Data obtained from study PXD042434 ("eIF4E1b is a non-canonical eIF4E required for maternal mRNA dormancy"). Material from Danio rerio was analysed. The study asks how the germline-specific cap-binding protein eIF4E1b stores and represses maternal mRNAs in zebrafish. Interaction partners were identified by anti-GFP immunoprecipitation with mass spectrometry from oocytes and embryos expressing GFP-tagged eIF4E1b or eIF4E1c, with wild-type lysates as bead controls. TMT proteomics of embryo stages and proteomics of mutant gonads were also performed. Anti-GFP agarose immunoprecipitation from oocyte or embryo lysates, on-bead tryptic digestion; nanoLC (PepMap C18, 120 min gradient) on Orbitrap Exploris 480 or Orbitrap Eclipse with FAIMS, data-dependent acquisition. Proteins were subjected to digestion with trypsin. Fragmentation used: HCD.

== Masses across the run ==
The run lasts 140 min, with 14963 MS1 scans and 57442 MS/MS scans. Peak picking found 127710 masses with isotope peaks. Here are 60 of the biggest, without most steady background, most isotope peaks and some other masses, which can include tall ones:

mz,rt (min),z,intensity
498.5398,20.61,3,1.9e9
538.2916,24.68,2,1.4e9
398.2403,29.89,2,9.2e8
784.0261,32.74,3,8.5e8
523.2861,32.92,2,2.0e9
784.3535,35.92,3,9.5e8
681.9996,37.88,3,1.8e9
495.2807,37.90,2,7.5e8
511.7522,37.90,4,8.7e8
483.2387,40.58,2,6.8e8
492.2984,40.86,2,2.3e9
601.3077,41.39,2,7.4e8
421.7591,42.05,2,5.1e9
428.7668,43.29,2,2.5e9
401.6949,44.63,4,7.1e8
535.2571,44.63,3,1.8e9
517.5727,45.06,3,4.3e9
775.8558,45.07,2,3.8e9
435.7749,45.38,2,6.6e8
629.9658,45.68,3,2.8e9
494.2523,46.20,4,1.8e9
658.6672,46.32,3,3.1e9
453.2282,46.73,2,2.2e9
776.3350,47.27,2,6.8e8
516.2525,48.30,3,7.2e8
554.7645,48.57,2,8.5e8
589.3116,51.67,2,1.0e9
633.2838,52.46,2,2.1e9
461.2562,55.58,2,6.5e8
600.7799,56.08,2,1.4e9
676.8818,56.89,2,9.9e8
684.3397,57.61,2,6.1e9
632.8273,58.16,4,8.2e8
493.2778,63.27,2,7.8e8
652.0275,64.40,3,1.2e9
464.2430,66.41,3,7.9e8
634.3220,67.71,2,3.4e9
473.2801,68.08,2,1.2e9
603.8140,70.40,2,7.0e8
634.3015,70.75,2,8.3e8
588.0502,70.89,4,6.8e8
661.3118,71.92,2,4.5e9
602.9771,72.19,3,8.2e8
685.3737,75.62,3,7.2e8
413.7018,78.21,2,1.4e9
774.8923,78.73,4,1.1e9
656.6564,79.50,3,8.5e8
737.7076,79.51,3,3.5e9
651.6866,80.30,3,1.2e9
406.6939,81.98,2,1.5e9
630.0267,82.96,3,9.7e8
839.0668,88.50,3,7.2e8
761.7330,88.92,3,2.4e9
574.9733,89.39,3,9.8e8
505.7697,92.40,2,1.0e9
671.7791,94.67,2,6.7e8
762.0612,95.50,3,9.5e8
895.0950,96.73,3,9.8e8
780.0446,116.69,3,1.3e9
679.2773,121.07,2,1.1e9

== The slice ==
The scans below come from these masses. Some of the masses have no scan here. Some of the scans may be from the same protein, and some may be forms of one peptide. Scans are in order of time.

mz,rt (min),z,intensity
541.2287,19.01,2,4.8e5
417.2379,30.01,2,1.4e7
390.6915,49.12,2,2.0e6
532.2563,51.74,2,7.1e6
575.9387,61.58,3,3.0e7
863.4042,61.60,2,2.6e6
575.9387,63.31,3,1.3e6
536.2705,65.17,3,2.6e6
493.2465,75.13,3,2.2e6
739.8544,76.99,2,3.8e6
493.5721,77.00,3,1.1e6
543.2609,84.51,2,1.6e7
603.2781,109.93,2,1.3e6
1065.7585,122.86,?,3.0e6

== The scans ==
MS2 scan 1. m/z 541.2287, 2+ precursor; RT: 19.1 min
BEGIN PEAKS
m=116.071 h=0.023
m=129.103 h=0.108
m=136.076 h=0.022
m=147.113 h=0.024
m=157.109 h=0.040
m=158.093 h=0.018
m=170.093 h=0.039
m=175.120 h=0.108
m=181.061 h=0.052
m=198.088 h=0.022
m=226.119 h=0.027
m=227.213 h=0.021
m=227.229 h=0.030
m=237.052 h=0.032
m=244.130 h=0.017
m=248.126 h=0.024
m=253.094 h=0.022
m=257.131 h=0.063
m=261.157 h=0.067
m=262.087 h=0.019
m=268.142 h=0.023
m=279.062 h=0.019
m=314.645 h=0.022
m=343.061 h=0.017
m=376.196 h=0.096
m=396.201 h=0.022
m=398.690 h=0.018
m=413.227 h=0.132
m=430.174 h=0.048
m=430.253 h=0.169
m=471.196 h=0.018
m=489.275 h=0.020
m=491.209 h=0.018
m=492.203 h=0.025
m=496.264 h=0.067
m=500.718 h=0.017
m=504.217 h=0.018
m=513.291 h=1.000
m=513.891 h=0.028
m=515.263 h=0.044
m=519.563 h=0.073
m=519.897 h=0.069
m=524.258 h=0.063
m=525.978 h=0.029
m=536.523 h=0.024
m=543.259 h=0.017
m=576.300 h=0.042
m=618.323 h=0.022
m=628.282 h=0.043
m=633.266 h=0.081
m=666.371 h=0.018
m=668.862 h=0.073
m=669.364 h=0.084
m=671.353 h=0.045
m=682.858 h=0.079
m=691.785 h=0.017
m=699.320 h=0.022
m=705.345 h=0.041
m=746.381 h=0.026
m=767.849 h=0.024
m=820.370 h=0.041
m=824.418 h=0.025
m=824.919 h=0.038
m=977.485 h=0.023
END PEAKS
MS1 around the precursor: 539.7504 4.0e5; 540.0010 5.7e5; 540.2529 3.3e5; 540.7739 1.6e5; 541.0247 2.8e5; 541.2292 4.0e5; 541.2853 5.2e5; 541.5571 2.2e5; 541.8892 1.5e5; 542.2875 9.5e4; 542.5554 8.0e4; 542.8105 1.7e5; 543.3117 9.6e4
Identified fragments:
m/z 129.103: y(1)-H2O
m/z 147.113: y(1)
m/z 198.088: b(2)-CH4SO
m/z 244.130: y(2)-NH3
m/z 261.157: y(2)
m/z 262.087: b(2)
m/z 576.300: y(5)
m/z 705.345: y(6)
m/z 820.370: y(7)
Likeliest peptide: NM(+15.99)DESIDNK - fairly confident, 90%

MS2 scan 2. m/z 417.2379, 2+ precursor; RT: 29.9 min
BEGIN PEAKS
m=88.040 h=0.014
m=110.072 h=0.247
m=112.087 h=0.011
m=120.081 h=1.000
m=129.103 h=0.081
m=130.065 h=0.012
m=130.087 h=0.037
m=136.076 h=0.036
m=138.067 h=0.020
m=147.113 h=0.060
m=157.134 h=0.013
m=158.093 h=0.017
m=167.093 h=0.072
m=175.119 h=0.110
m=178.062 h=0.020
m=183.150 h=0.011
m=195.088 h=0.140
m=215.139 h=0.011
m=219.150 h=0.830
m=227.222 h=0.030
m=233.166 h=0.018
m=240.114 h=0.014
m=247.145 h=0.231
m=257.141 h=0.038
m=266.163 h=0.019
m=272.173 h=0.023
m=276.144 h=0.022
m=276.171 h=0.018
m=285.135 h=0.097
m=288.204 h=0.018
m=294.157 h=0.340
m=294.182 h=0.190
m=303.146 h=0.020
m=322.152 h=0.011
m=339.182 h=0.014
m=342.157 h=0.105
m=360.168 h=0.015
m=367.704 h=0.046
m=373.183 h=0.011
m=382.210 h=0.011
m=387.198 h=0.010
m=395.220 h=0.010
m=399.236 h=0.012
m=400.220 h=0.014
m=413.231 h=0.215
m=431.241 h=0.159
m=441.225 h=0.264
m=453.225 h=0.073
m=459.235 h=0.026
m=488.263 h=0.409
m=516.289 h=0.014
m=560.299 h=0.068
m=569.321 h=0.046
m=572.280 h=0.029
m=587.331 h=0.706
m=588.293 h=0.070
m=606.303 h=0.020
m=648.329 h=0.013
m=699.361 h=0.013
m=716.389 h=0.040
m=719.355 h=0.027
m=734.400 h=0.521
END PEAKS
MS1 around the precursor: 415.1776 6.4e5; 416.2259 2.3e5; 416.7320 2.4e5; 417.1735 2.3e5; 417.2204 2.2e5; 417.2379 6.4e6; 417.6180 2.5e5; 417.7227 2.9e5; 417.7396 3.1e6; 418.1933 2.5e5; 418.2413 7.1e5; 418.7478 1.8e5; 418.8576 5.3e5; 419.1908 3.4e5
Identified fragments:
m/z 110.072: Imm-H
m/z 120.081: Imm-F
m/z 129.103: y(1)-H2O
m/z 130.087: y(1)-NH3
m/z 147.113: y(1)
m/z 167.093: int GH-CO
m/z 195.088: int GH
m/z 219.150: a(2)
m/z 247.145: b(2)
m/z 257.141: int HF-CO
m/z 276.171: y(2)-H2O
m/z 285.135: int HF
m/z 294.157: int VGH
m/z 294.182: y(2)
m/z 342.157: int GHF
m/z 367.704: y(6)^2
m/z 413.231: y(3)-H2O
m/z 431.241: y(3)
m/z 441.225: int FVGH
m/z 488.263: y(4)
m/z 587.331: y(5)
m/z 734.400: y(6)
Likeliest peptide: VFVGHFK - confident, 99%

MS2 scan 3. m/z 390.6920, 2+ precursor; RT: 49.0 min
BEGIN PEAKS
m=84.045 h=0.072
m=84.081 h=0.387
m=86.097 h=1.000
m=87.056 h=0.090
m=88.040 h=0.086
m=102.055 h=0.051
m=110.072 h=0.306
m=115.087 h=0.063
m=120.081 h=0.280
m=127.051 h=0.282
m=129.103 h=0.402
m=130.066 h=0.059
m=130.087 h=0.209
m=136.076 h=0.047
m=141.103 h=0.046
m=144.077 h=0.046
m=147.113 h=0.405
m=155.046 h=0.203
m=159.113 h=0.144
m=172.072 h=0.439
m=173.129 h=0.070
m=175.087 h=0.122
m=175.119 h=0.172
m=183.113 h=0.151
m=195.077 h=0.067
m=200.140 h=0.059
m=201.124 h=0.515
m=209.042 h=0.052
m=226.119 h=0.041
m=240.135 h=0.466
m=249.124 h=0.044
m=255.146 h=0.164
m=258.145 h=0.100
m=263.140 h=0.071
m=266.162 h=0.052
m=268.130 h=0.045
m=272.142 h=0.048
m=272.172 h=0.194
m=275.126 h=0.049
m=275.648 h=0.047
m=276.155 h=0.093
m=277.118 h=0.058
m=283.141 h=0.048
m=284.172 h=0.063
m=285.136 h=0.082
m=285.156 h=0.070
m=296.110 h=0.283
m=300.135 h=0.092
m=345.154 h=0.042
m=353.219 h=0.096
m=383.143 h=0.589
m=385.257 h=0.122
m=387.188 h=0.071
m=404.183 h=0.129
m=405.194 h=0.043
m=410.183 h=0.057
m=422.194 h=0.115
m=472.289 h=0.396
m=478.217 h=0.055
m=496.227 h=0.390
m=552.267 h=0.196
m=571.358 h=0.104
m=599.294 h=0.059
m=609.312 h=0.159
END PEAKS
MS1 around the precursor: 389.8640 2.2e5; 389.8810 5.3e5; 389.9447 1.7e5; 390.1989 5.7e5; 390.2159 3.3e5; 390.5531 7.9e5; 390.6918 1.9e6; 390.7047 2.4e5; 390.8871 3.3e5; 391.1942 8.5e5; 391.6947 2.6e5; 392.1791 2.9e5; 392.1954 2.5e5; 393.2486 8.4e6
Identified fragments:
m/z 84.081: Imm-K-NH3
m/z 86.097: Imm-L/I
m/z 87.056: Imm-N
m/z 129.103: y(1)-H2O
m/z 130.087: y(1)-NH3
m/z 144.077: a(2)
m/z 147.113: y(1)
m/z 155.046: b(2)-NH3
m/z 172.072: b(2)
m/z 268.130: b(3)-NH3
m/z 285.156: b(3)
m/z 296.110: y(2)
m/z 383.143: y(3)
m/z 478.217: y(4)-H2O
m/z 496.227: y(4)
m/z 609.312: y(5)
Likeliest peptide: GNILSC[+45.9877]K - fairly confident, 85%; or anything else - doubtful, 15%

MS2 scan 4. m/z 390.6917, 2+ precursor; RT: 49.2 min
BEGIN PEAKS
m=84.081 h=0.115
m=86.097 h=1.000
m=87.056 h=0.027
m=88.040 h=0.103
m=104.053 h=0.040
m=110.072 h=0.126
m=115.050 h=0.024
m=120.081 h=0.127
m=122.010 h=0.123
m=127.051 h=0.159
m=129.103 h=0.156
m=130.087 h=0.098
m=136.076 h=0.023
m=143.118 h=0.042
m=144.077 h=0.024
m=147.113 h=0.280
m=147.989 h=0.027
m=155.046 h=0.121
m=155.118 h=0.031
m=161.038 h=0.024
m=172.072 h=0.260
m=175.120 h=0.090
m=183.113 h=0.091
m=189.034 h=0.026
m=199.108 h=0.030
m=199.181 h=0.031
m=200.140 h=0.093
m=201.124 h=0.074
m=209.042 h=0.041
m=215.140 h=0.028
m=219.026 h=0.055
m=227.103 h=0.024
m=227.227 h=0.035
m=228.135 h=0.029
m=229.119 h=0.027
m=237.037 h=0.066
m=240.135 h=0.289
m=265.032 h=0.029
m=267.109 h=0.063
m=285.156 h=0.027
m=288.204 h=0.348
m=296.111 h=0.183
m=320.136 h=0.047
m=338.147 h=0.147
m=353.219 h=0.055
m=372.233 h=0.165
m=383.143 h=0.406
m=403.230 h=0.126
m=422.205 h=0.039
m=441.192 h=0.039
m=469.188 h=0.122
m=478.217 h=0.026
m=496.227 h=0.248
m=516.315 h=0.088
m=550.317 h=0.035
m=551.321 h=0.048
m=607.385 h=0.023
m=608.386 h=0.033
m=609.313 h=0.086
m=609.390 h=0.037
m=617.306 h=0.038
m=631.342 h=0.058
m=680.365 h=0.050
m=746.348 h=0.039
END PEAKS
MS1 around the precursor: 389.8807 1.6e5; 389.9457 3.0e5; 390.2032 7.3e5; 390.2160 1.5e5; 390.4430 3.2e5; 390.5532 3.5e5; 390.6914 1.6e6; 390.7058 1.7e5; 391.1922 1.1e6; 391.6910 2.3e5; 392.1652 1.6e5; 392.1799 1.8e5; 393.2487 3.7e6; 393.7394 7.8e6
Same precursor as scan 3 and at about the same time. Shared peaks include scan 3's b(2), b(3), y(1), y(2), y(3), y(4) and y(5).
Identified fragments:
m/z 84.081: Imm-K-NH3
m/z 86.097: Imm-L/I
m/z 87.056: Imm-N
m/z 129.103: y(1)-H2O
m/z 130.087: y(1)-NH3
m/z 144.077: a(2)
m/z 147.113: y(1)
m/z 155.046: b(2)-NH3
m/z 172.072: b(2)
m/z 183.113: int LS-H2O
m/z 200.140: int NI-CO
m/z 201.124: int LS
m/z 209.042: int SC[+45.9877]-CO
m/z 219.026: int SC[+45.9877]-H2O
m/z 228.135: int NI
m/z 237.037: int SC[+45.9877]
m/z 285.156: b(3)
m/z 296.111: y(2)
m/z 383.143: y(3)
m/z 478.217: y(4)-H2O
m/z 496.227: y(4)
m/z 609.313: y(5)
Likeliest peptide: GNILSC[+45.9877]K - leaning, 80%; or anything else - doubtful, 20%

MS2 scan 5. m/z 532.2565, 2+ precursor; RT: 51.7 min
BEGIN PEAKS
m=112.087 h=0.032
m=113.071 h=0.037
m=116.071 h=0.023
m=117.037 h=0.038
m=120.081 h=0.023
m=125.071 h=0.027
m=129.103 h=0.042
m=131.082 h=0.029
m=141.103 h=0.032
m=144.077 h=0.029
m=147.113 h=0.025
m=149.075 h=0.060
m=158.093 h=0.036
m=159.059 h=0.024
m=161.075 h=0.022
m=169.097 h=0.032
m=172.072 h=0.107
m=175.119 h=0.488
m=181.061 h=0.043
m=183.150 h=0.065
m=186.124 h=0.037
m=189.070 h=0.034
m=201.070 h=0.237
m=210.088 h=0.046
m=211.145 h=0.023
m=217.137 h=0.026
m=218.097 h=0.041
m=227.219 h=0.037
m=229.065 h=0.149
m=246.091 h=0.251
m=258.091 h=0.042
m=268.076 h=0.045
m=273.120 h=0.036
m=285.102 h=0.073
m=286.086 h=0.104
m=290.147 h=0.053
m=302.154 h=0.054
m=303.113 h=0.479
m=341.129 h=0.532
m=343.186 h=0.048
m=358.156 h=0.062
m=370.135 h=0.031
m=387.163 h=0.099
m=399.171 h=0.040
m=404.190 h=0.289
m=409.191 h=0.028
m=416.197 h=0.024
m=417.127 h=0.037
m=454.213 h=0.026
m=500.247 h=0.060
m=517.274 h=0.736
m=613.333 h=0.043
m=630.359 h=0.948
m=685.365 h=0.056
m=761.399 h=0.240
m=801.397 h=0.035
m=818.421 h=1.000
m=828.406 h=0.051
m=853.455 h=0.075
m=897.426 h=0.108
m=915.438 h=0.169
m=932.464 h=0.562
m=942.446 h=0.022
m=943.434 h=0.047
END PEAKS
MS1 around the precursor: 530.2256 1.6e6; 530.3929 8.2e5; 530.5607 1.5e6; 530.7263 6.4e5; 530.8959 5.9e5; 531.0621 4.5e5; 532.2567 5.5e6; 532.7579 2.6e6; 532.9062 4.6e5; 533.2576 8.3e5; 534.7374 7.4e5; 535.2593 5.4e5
Identified fragments:
m/z 112.087: Imm-R-NH3
m/z 144.077: int NG-CO
m/z 158.093: y(1)-NH3
m/z 161.075: int GM-CO
m/z 172.072: int NG
m/z 175.119: y(1)
m/z 189.070: int GM
m/z 218.097: a(2)
m/z 229.065: b(2)-NH3
m/z 246.091: b(2)
m/z 273.120: y(2)-NH3
m/z 285.102: b(3)-H2O
m/z 286.086: b(3)-NH3
m/z 290.147: y(2)
m/z 302.154: int GML
m/z 303.113: b(3)
m/z 387.163: y(3)-NH3
m/z 404.190: y(3)
m/z 416.197: int NGML
m/z 417.127: b(4)-NH3
m/z 500.247: y(4)-NH3
m/z 517.274: y(4)
m/z 613.333: y(5)-NH3
m/z 630.359: y(5)
m/z 761.399: y(6)
m/z 801.397: y(7)-NH3
m/z 818.421: y(7)
m/z 915.438: y(8)-NH3
m/z 932.464: y(8)
Likeliest peptide: MNGMLLNDR - confident, 99%

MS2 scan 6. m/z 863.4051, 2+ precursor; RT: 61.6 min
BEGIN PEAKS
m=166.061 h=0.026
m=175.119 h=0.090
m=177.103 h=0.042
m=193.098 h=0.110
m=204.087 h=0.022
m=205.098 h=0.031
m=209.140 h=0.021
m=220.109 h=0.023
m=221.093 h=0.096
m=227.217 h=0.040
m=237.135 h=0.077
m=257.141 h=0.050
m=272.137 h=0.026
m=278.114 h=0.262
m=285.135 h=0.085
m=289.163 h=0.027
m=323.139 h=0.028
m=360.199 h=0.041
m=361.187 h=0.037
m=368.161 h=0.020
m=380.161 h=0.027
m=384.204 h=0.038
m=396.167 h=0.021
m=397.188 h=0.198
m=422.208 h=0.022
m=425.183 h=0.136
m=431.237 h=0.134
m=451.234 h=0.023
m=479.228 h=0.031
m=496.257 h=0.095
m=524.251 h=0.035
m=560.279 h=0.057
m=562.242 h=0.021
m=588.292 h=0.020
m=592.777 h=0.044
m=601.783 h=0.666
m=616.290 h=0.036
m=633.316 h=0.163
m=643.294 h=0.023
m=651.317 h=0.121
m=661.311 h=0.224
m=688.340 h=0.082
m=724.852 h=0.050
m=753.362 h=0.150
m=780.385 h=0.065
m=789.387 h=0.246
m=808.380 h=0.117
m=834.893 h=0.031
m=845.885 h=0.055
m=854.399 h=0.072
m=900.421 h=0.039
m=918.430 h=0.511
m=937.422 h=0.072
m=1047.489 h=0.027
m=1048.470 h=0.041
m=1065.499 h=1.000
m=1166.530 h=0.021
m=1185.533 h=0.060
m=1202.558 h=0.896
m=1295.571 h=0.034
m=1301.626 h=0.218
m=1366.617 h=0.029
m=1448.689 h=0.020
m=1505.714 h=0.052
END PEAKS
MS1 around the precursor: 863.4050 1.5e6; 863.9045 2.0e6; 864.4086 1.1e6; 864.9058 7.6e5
Identified fragments:
m/z 175.119: y(1)
m/z 177.103: int GF-CO
m/z 193.098: a(2)
m/z 205.098: int GF
m/z 209.140: int VH-CO
m/z 221.093: b(2)
m/z 237.135: int VH
m/z 257.141: int HF-CO
m/z 272.137: y(2)-NH3
m/z 278.114: b(3)
m/z 285.135: int HF
m/z 289.163: y(2)
m/z 360.199: y(3)
m/z 368.161: int YGF
m/z 384.204: int FVH
m/z 397.188: a(4)
m/z 425.183: b(4)
m/z 431.237: y(4)
m/z 496.257: a(5)
m/z 524.251: b(5)
m/z 560.279: y(5)
m/z 592.777: y(10)-H2O^2
m/z 601.783: y(10)^2
m/z 633.316: a(6)
m/z 643.294: b(6)-H2O
m/z 651.317: y(11)^2
m/z 661.311: b(6)
m/z 688.340: y(6)
m/z 724.852: y(12)^2
m/z 753.362: y(13)^2
m/z 780.385: a(7)
m/z 789.387: y(7)
m/z 808.380: b(7)
m/z 834.893: y(14)^2
m/z 854.399: precursor-H2O^2
m/z 900.421: y(8)-H2O
m/z 918.430: y(8)
m/z 937.422: b(8)
m/z 1047.489: y(9)-H2O
m/z 1048.470: y(9)-NH3
m/z 1065.499: y(9)
m/z 1166.530: b(10)
m/z 1185.533: y(10)-NH3
m/z 1202.558: y(10)
m/z 1295.571: b(11)
m/z 1301.626: y(11)
m/z 1366.617: b(12)
m/z 1448.689: y(12)
m/z 1505.714: y(13)
Likeliest peptide: GYGFVHFETQEAANR - confident, 99%

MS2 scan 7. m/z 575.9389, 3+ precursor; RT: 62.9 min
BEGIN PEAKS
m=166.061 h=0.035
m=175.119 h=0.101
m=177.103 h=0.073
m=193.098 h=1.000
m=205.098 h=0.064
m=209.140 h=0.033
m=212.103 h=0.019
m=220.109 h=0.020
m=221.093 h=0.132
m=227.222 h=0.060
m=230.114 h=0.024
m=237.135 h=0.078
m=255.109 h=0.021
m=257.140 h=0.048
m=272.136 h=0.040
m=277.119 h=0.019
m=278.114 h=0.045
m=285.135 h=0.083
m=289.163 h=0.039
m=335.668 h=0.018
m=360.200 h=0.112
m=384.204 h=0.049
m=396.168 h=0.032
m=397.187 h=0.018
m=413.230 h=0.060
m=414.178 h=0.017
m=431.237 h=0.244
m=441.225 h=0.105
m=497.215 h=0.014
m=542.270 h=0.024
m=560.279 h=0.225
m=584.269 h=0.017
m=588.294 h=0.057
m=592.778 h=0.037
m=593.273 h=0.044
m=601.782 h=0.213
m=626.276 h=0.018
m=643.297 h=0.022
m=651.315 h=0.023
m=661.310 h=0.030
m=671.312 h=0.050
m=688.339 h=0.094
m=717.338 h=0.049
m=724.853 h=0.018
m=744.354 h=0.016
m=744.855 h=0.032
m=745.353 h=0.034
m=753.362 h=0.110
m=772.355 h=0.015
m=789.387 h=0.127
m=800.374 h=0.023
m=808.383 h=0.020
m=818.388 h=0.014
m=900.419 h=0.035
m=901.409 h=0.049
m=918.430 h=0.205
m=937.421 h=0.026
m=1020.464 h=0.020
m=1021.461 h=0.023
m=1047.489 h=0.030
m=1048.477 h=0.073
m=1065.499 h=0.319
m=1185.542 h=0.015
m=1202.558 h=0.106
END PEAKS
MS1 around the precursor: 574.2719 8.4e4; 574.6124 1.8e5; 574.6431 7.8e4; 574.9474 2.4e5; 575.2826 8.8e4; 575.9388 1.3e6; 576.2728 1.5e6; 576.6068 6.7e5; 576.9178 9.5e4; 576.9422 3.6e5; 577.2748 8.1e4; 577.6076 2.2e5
The same neutral mass as scan 6, in a different charge state. Recurring here: that scan's y(7), y(8), y(9), y(10), y(10)^2, y(11)^2, y(12)^2 and y(13)^2.
Identified fragments:
m/z 175.119: y(1)
m/z 177.103: int GF-CO
m/z 193.098: a(2)
m/z 205.098: int GF
m/z 209.140: int VH-CO
m/z 212.103: int TQ-H2O
m/z 221.093: b(2)
m/z 230.114: int TQ
m/z 237.135: int VH
m/z 257.140: int HF-CO
m/z 272.136: y(2)-NH3
m/z 277.119: int FE
m/z 278.114: b(3)
m/z 285.135: int HF
m/z 289.163: y(2)
m/z 335.668: y(6)-H2O^2
m/z 360.200: y(3)
m/z 384.204: int FVH
m/z 396.168: int HFE-H2O
m/z 413.230: y(4)-H2O
m/z 414.178: int HFE
m/z 431.237: y(4)
m/z 441.225: int GFVH
m/z 542.270: y(5)-H2O
m/z 560.279: y(5)
m/z 592.778: y(10)-H2O^2
m/z 593.273: y(10)-NH3^2
m/z 601.782: y(10)^2
m/z 643.297: b(6)-H2O
m/z 651.315: y(11)^2
m/z 661.310: b(6)
m/z 671.312: y(6)-NH3
m/z 688.339: y(6)
m/z 724.853: y(12)^2
m/z 744.354: y(13)-H2O^2
m/z 744.855: y(13)-NH3^2
m/z 745.353: y(13)-NH3^2 iso1
m/z 753.362: y(13)^2
m/z 772.355: y(7)-NH3
m/z 789.387: y(7)
m/z 808.383: b(7)
m/z 900.419: y(8)-H2O
m/z 901.409: y(8)-NH3
m/z 918.430: y(8)
m/z 937.421: b(8)
m/z 1020.464: b(9)-H2O
m/z 1021.461: b(9)-H2O iso1
m/z 1047.489: y(9)-H2O
m/z 1048.477: y(9)-NH3
m/z 1065.499: y(9)
m/z 1202.558: y(10)
Likeliest peptide: GYGFVHFETQEAANR - confident, 99%

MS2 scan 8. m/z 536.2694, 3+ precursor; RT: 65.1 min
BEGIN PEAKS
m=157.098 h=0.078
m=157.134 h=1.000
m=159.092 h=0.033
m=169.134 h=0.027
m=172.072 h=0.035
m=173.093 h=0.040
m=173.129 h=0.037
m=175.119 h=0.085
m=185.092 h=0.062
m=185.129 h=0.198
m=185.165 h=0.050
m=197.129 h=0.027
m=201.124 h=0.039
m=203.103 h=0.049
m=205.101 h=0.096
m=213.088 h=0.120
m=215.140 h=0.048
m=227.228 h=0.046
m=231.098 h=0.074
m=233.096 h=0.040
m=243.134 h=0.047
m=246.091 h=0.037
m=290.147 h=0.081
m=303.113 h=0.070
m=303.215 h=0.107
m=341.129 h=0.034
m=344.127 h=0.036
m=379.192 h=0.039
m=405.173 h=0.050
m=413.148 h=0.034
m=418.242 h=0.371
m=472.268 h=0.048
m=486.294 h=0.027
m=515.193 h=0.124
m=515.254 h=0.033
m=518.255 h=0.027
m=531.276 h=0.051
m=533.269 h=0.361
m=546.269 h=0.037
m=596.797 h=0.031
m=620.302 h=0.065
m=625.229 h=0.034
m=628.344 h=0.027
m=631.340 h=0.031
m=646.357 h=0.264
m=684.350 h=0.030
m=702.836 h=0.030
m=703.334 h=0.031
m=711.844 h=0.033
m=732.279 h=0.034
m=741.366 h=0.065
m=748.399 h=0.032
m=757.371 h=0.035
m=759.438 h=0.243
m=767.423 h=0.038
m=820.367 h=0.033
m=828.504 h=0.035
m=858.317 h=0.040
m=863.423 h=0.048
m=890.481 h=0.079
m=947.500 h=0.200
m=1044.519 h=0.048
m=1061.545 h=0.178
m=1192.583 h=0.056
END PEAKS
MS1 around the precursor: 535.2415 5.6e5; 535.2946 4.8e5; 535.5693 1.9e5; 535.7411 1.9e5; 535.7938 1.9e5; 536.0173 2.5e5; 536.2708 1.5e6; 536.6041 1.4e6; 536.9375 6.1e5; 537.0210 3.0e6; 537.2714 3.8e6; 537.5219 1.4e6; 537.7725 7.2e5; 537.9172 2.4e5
Identified fragments:
m/z 157.134: a(2)
m/z 172.072: int NG
m/z 185.129: b(2)
m/z 203.103: int ET-CO
m/z 205.101: int TM-CO
m/z 213.088: int ET-H2O
m/z 215.140: int IE-CO
m/z 231.098: int ET
m/z 233.096: int TM
m/z 243.134: int IE
m/z 246.091: int MN
m/z 303.113: int MNG
m/z 303.215: y(2)
m/z 418.242: y(3)
m/z 515.254: y(4)-H2O
m/z 531.276: y(9)^2
m/z 533.269: y(4)
m/z 596.797: y(10)^2
m/z 628.344: y(5)-H2O
m/z 646.357: y(5)
m/z 702.836: y(12)-H2O^2
m/z 703.334: y(12)-NH3^2
m/z 711.844: y(12)^2
m/z 759.438: y(6)
m/z 890.481: y(7)
m/z 947.500: y(8)
m/z 1044.519: y(9)-NH3
m/z 1061.545: y(9)
m/z 1192.583: y(10)
Likeliest peptide: AIETMNGMLLN(+0.98)DRK - confident, 99%

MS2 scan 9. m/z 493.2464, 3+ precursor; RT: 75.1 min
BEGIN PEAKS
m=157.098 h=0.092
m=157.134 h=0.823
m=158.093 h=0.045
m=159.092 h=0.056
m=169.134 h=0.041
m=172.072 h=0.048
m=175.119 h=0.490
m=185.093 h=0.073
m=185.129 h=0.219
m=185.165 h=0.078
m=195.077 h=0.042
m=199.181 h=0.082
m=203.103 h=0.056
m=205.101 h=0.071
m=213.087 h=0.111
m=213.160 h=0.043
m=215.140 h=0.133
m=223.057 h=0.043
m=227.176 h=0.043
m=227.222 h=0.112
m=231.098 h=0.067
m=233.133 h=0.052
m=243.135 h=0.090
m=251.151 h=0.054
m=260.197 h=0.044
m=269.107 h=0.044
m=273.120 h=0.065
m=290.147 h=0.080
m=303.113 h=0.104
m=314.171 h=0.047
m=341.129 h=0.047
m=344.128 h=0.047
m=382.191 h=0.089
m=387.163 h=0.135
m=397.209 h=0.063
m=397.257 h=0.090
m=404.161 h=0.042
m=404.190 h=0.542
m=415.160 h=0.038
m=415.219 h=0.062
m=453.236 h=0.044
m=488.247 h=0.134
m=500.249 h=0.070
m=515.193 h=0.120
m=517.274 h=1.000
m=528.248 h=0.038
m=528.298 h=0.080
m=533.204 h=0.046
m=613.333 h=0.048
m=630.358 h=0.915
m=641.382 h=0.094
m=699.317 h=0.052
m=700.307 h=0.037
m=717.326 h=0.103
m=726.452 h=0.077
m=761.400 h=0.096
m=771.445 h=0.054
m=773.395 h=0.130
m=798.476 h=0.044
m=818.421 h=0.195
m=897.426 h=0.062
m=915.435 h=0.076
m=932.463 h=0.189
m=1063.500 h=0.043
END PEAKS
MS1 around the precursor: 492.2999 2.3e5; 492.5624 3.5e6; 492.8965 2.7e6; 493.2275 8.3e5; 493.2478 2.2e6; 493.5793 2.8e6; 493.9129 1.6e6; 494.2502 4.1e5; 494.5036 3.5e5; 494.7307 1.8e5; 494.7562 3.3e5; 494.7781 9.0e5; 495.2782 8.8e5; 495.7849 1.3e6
Compared with scan 5, the neutral mass is about 414.22 Da heavier. Shared peaks include scan 5's y(1), y(2), y(3), y(4), y(5), y(6), y(7) and y(8). Shifted by that mass: that scan's b(3) to 717.326 (b(7) here).
Identified fragments:
m/z 157.134: a(2)
m/z 158.093: y(1)-NH3
m/z 172.072: int NG
m/z 175.119: y(1)
m/z 185.129: b(2)
m/z 199.181: int LL-CO
m/z 203.103: int ET-CO
m/z 213.087: int ET-H2O
m/z 215.140: int IE-CO
m/z 227.176: int LL
m/z 231.098: int ET
m/z 243.135: int IE
m/z 273.120: y(2)-NH3
m/z 290.147: y(2)
m/z 303.113: int MNG
m/z 314.171: b(3)
m/z 387.163: y(3)-NH3
m/z 397.209: b(4)-H2O
m/z 404.161: int TMNG
m/z 404.190: y(3)
m/z 415.219: b(4)
m/z 500.249: y(4)-NH3
m/z 517.274: y(4)
m/z 528.248: b(5)-H2O
m/z 613.333: y(5)-NH3
m/z 630.358: y(5)
m/z 699.317: b(7)-H2O
m/z 717.326: b(7)
m/z 761.400: y(6)
m/z 818.421: y(7)
m/z 915.435: y(8)-NH3
m/z 932.463: y(8)
m/z 1063.500: y(9)
Likeliest peptide: AIETMNGMLLNDR - fairly confident, 90%

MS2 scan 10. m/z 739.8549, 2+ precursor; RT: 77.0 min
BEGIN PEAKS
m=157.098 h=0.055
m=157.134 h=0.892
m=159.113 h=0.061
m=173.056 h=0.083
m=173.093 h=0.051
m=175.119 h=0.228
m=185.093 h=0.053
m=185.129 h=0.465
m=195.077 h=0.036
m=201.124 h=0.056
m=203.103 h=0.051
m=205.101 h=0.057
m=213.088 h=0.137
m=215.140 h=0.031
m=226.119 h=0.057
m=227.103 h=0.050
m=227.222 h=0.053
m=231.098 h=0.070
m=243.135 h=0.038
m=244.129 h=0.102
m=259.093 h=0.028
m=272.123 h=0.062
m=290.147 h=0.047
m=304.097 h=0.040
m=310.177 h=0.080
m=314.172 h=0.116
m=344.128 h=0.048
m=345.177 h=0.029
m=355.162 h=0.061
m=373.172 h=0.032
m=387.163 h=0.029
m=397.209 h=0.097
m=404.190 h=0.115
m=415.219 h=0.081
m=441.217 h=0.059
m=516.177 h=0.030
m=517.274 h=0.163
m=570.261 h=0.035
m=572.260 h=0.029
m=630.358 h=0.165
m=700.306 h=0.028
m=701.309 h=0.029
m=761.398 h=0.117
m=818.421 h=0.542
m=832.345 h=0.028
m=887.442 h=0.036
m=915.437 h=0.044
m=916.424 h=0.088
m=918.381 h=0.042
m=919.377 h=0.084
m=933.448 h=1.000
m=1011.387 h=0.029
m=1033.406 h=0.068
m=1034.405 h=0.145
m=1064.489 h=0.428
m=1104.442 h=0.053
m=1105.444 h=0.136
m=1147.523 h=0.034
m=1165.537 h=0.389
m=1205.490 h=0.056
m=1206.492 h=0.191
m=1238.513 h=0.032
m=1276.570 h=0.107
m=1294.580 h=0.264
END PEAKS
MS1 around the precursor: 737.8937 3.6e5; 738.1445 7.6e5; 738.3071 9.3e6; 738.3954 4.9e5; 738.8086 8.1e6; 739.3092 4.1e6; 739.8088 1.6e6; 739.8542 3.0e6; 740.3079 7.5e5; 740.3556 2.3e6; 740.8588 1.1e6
Against scan 9, the neutral mass is about 0.98 Da heavier. The peaks in common include scan 9's b(4), y(1), y(2), y(3), y(4), y(5), y(6) and y(7). Shifted by that mass: that scan's y(8) to 933.448, y(9) to 1064.489.
Identified fragments:
m/z 157.134: a(2)
m/z 173.056: int N(+0.98)G
m/z 175.119: y(1)
m/z 185.129: b(2)
m/z 203.103: int ET-CO
m/z 213.088: int ET-H2O
m/z 215.140: int IE-CO
m/z 231.098: int ET
m/z 243.135: int IE
m/z 290.147: y(2)
m/z 304.097: int MN(+0.98)G
m/z 314.172: b(3)
m/z 387.163: y(3)-NH3
m/z 397.209: b(4)-H2O
m/z 404.190: y(3)
m/z 415.219: b(4)
m/z 517.274: y(4)
m/z 630.358: y(5)
m/z 761.398: y(6)
m/z 818.421: y(7)
m/z 915.437: y(8)-H2O
m/z 916.424: y(8)-NH3
m/z 933.448: y(8)
m/z 1064.489: y(9)
m/z 1147.523: y(10)-H2O
m/z 1165.537: y(10)
m/z 1276.570: y(11)-H2O
m/z 1294.580: y(11)
Likeliest peptide: AIETMN(+0.98)GMLLNDR - confident, 99%

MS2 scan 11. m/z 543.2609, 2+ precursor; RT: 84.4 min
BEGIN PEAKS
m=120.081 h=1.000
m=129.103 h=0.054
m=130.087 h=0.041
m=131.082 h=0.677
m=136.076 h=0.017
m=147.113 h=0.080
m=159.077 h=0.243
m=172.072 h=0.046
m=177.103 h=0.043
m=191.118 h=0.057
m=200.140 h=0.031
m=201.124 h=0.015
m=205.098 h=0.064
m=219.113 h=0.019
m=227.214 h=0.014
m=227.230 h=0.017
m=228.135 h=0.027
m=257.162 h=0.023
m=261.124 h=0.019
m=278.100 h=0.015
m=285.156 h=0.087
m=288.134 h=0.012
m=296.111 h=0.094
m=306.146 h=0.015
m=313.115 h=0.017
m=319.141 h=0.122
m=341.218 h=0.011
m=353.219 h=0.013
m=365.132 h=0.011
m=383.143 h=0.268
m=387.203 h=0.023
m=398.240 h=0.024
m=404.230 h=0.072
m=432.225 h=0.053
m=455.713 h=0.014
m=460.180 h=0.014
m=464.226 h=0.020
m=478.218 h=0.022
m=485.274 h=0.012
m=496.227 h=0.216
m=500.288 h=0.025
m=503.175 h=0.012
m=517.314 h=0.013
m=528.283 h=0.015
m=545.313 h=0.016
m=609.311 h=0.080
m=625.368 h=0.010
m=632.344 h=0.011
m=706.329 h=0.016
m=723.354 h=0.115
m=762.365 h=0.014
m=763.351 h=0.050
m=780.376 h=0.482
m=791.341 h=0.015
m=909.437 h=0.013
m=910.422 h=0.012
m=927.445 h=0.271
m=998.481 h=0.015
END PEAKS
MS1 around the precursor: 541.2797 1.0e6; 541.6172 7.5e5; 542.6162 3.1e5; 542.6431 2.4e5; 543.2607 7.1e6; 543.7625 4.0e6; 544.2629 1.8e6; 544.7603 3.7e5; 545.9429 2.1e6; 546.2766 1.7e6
Against scan 3, this peptide measures about 305.14 Da heavier. Recurring here: scan 3's y(1), y(2), y(3), y(4) and y(5).
Identified fragments:
m/z 120.081: Imm-F
m/z 129.103: y(1)-H2O
m/z 130.087: y(1)-NH3
m/z 131.082: a(2)
m/z 147.113: y(1)
m/z 159.077: b(2)
m/z 172.072: int GN
m/z 177.103: int FG-CO
m/z 191.118: int AF-CO
m/z 200.140: int NI-CO
m/z 201.124: int LS
m/z 205.098: int FG
m/z 219.113: int AF
m/z 228.135: int NI
m/z 278.100: y(2)-H2O
m/z 285.156: int GNI
m/z 288.134: b(3)-H2O
m/z 296.111: y(2)
m/z 306.146: b(3)
m/z 319.141: int FGN
m/z 341.218: int NIL
m/z 365.132: y(3)-H2O
m/z 383.143: y(3)
m/z 398.240: int GNIL
m/z 432.225: int FGNI
m/z 455.713: y(8)-NH3^2
m/z 460.180: b(5)-NH3
m/z 464.226: y(8)^2
m/z 478.218: y(4)-H2O
m/z 496.227: y(4)
m/z 609.311: y(5)
m/z 706.329: y(6)-NH3
m/z 723.354: y(6)
m/z 762.365: y(7)-H2O
m/z 763.351: y(7)-NH3
m/z 780.376: y(7)
m/z 909.437: y(8)-H2O
m/z 910.422: y(8)-NH3
m/z 927.445: y(8)
m/z 998.481: y(9)
Likeliest peptide: SAFGNILSC[+45.9877]K - fairly confident, 90%

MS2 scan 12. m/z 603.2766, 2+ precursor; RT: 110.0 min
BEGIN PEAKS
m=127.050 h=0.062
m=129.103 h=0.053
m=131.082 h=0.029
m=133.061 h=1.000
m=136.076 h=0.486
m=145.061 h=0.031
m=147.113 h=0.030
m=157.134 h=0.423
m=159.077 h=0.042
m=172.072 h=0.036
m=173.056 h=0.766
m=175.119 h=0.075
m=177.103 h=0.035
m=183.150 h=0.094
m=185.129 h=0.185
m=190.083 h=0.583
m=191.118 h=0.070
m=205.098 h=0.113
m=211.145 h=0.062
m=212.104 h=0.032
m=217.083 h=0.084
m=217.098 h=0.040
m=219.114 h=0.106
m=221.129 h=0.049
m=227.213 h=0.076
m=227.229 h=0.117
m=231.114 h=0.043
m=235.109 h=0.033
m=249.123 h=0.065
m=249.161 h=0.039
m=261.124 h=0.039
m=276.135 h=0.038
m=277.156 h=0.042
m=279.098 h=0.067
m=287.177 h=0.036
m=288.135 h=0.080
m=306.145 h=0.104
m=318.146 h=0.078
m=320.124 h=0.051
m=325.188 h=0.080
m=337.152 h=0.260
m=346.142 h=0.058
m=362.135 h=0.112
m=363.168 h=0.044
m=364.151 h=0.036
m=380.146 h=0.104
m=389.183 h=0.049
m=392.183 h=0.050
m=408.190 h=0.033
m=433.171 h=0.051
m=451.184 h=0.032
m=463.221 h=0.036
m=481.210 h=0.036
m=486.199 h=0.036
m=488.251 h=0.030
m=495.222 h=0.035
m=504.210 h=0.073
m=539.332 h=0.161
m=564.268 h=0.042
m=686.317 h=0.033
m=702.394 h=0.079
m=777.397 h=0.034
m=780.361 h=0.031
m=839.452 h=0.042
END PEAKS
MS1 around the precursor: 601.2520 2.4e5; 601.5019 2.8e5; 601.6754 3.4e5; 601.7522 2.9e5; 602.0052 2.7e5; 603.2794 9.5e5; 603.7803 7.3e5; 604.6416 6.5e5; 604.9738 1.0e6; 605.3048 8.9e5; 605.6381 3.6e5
Identified fragments:
m/z 131.082: int SA-CO
m/z 133.061: y(1)
m/z 136.076: Imm-Y
m/z 157.134: a(2)
m/z 159.077: int SA
m/z 172.072: y(2)-H2O
m/z 173.056: y(2)-NH3
m/z 177.103: int FG-CO
m/z 185.129: b(2)
m/z 190.083: y(2)
m/z 191.118: int AF-CO
m/z 205.098: int FG
m/z 217.083: int DT
m/z 217.098: int FS-H2O
m/z 219.114: int AF
m/z 221.129: int TF-CO
m/z 231.114: int TF-H2O
m/z 235.109: int FS
m/z 249.123: int TF
m/z 249.161: int LY-CO
m/z 276.135: int AFG
m/z 277.156: int LY
m/z 279.098: int YD
m/z 288.135: int FSA-H2O
m/z 306.145: int FSA
m/z 320.124: y(3)-NH3
m/z 337.152: y(3)
m/z 346.142: int DTF-H2O
m/z 362.135: int YDT-H2O
m/z 363.168: int SAFG
m/z 364.151: int DTF
m/z 380.146: int YDT
m/z 392.183: int LYD
m/z 408.190: y(4)
m/z 451.184: int DTFS
m/z 463.221: b(4)
m/z 495.222: y(5)
m/z 564.268: b(5)
m/z 780.361: b(7)-H2O
Likeliest peptide: ALYDTFSAFGN - confident, 99%

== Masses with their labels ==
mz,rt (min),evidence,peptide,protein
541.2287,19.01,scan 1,NM(+15.99)DESIDNK,pabpc1l
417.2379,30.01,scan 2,VFVGHFK,pabpc1l
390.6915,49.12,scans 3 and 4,GNILSC[+45.9877]K,pabpc1l
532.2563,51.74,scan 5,MNGMLLNDR,pabpc1l
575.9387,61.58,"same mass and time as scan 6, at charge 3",GYGFVHFETQEAANR,pabpc1l
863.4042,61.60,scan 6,GYGFVHFETQEAANR,pabpc1l
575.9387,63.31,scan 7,GYGFVHFETQEAANR,pabpc1l
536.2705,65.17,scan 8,AIETMNGMLLN(+0.98)DRK,pabpc1l
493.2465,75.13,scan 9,AIETMNGMLLNDR,pabpc1l
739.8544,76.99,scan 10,AIETMN(+0.98)GMLLNDR,pabpc1l
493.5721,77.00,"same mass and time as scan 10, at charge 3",AIETMN(+0.98)GMLLNDR,pabpc1l
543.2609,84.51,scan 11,SAFGNILSC[+45.9877]K,pabpc1l
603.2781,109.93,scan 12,ALYDTFSAFGN,pabpc1l
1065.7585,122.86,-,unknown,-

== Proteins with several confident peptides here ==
- Scans 1, 2, 3, 5, 6, 7, 8, 9, 10, 11 and 12: 9 peptides of Polyadenylate-binding protein 1-like isoform X1 (pabpc1l, A0AC58G6B4). These scans cover residues 105-129 and 139-174 of its 620 residues. Scan 4 may belong here too.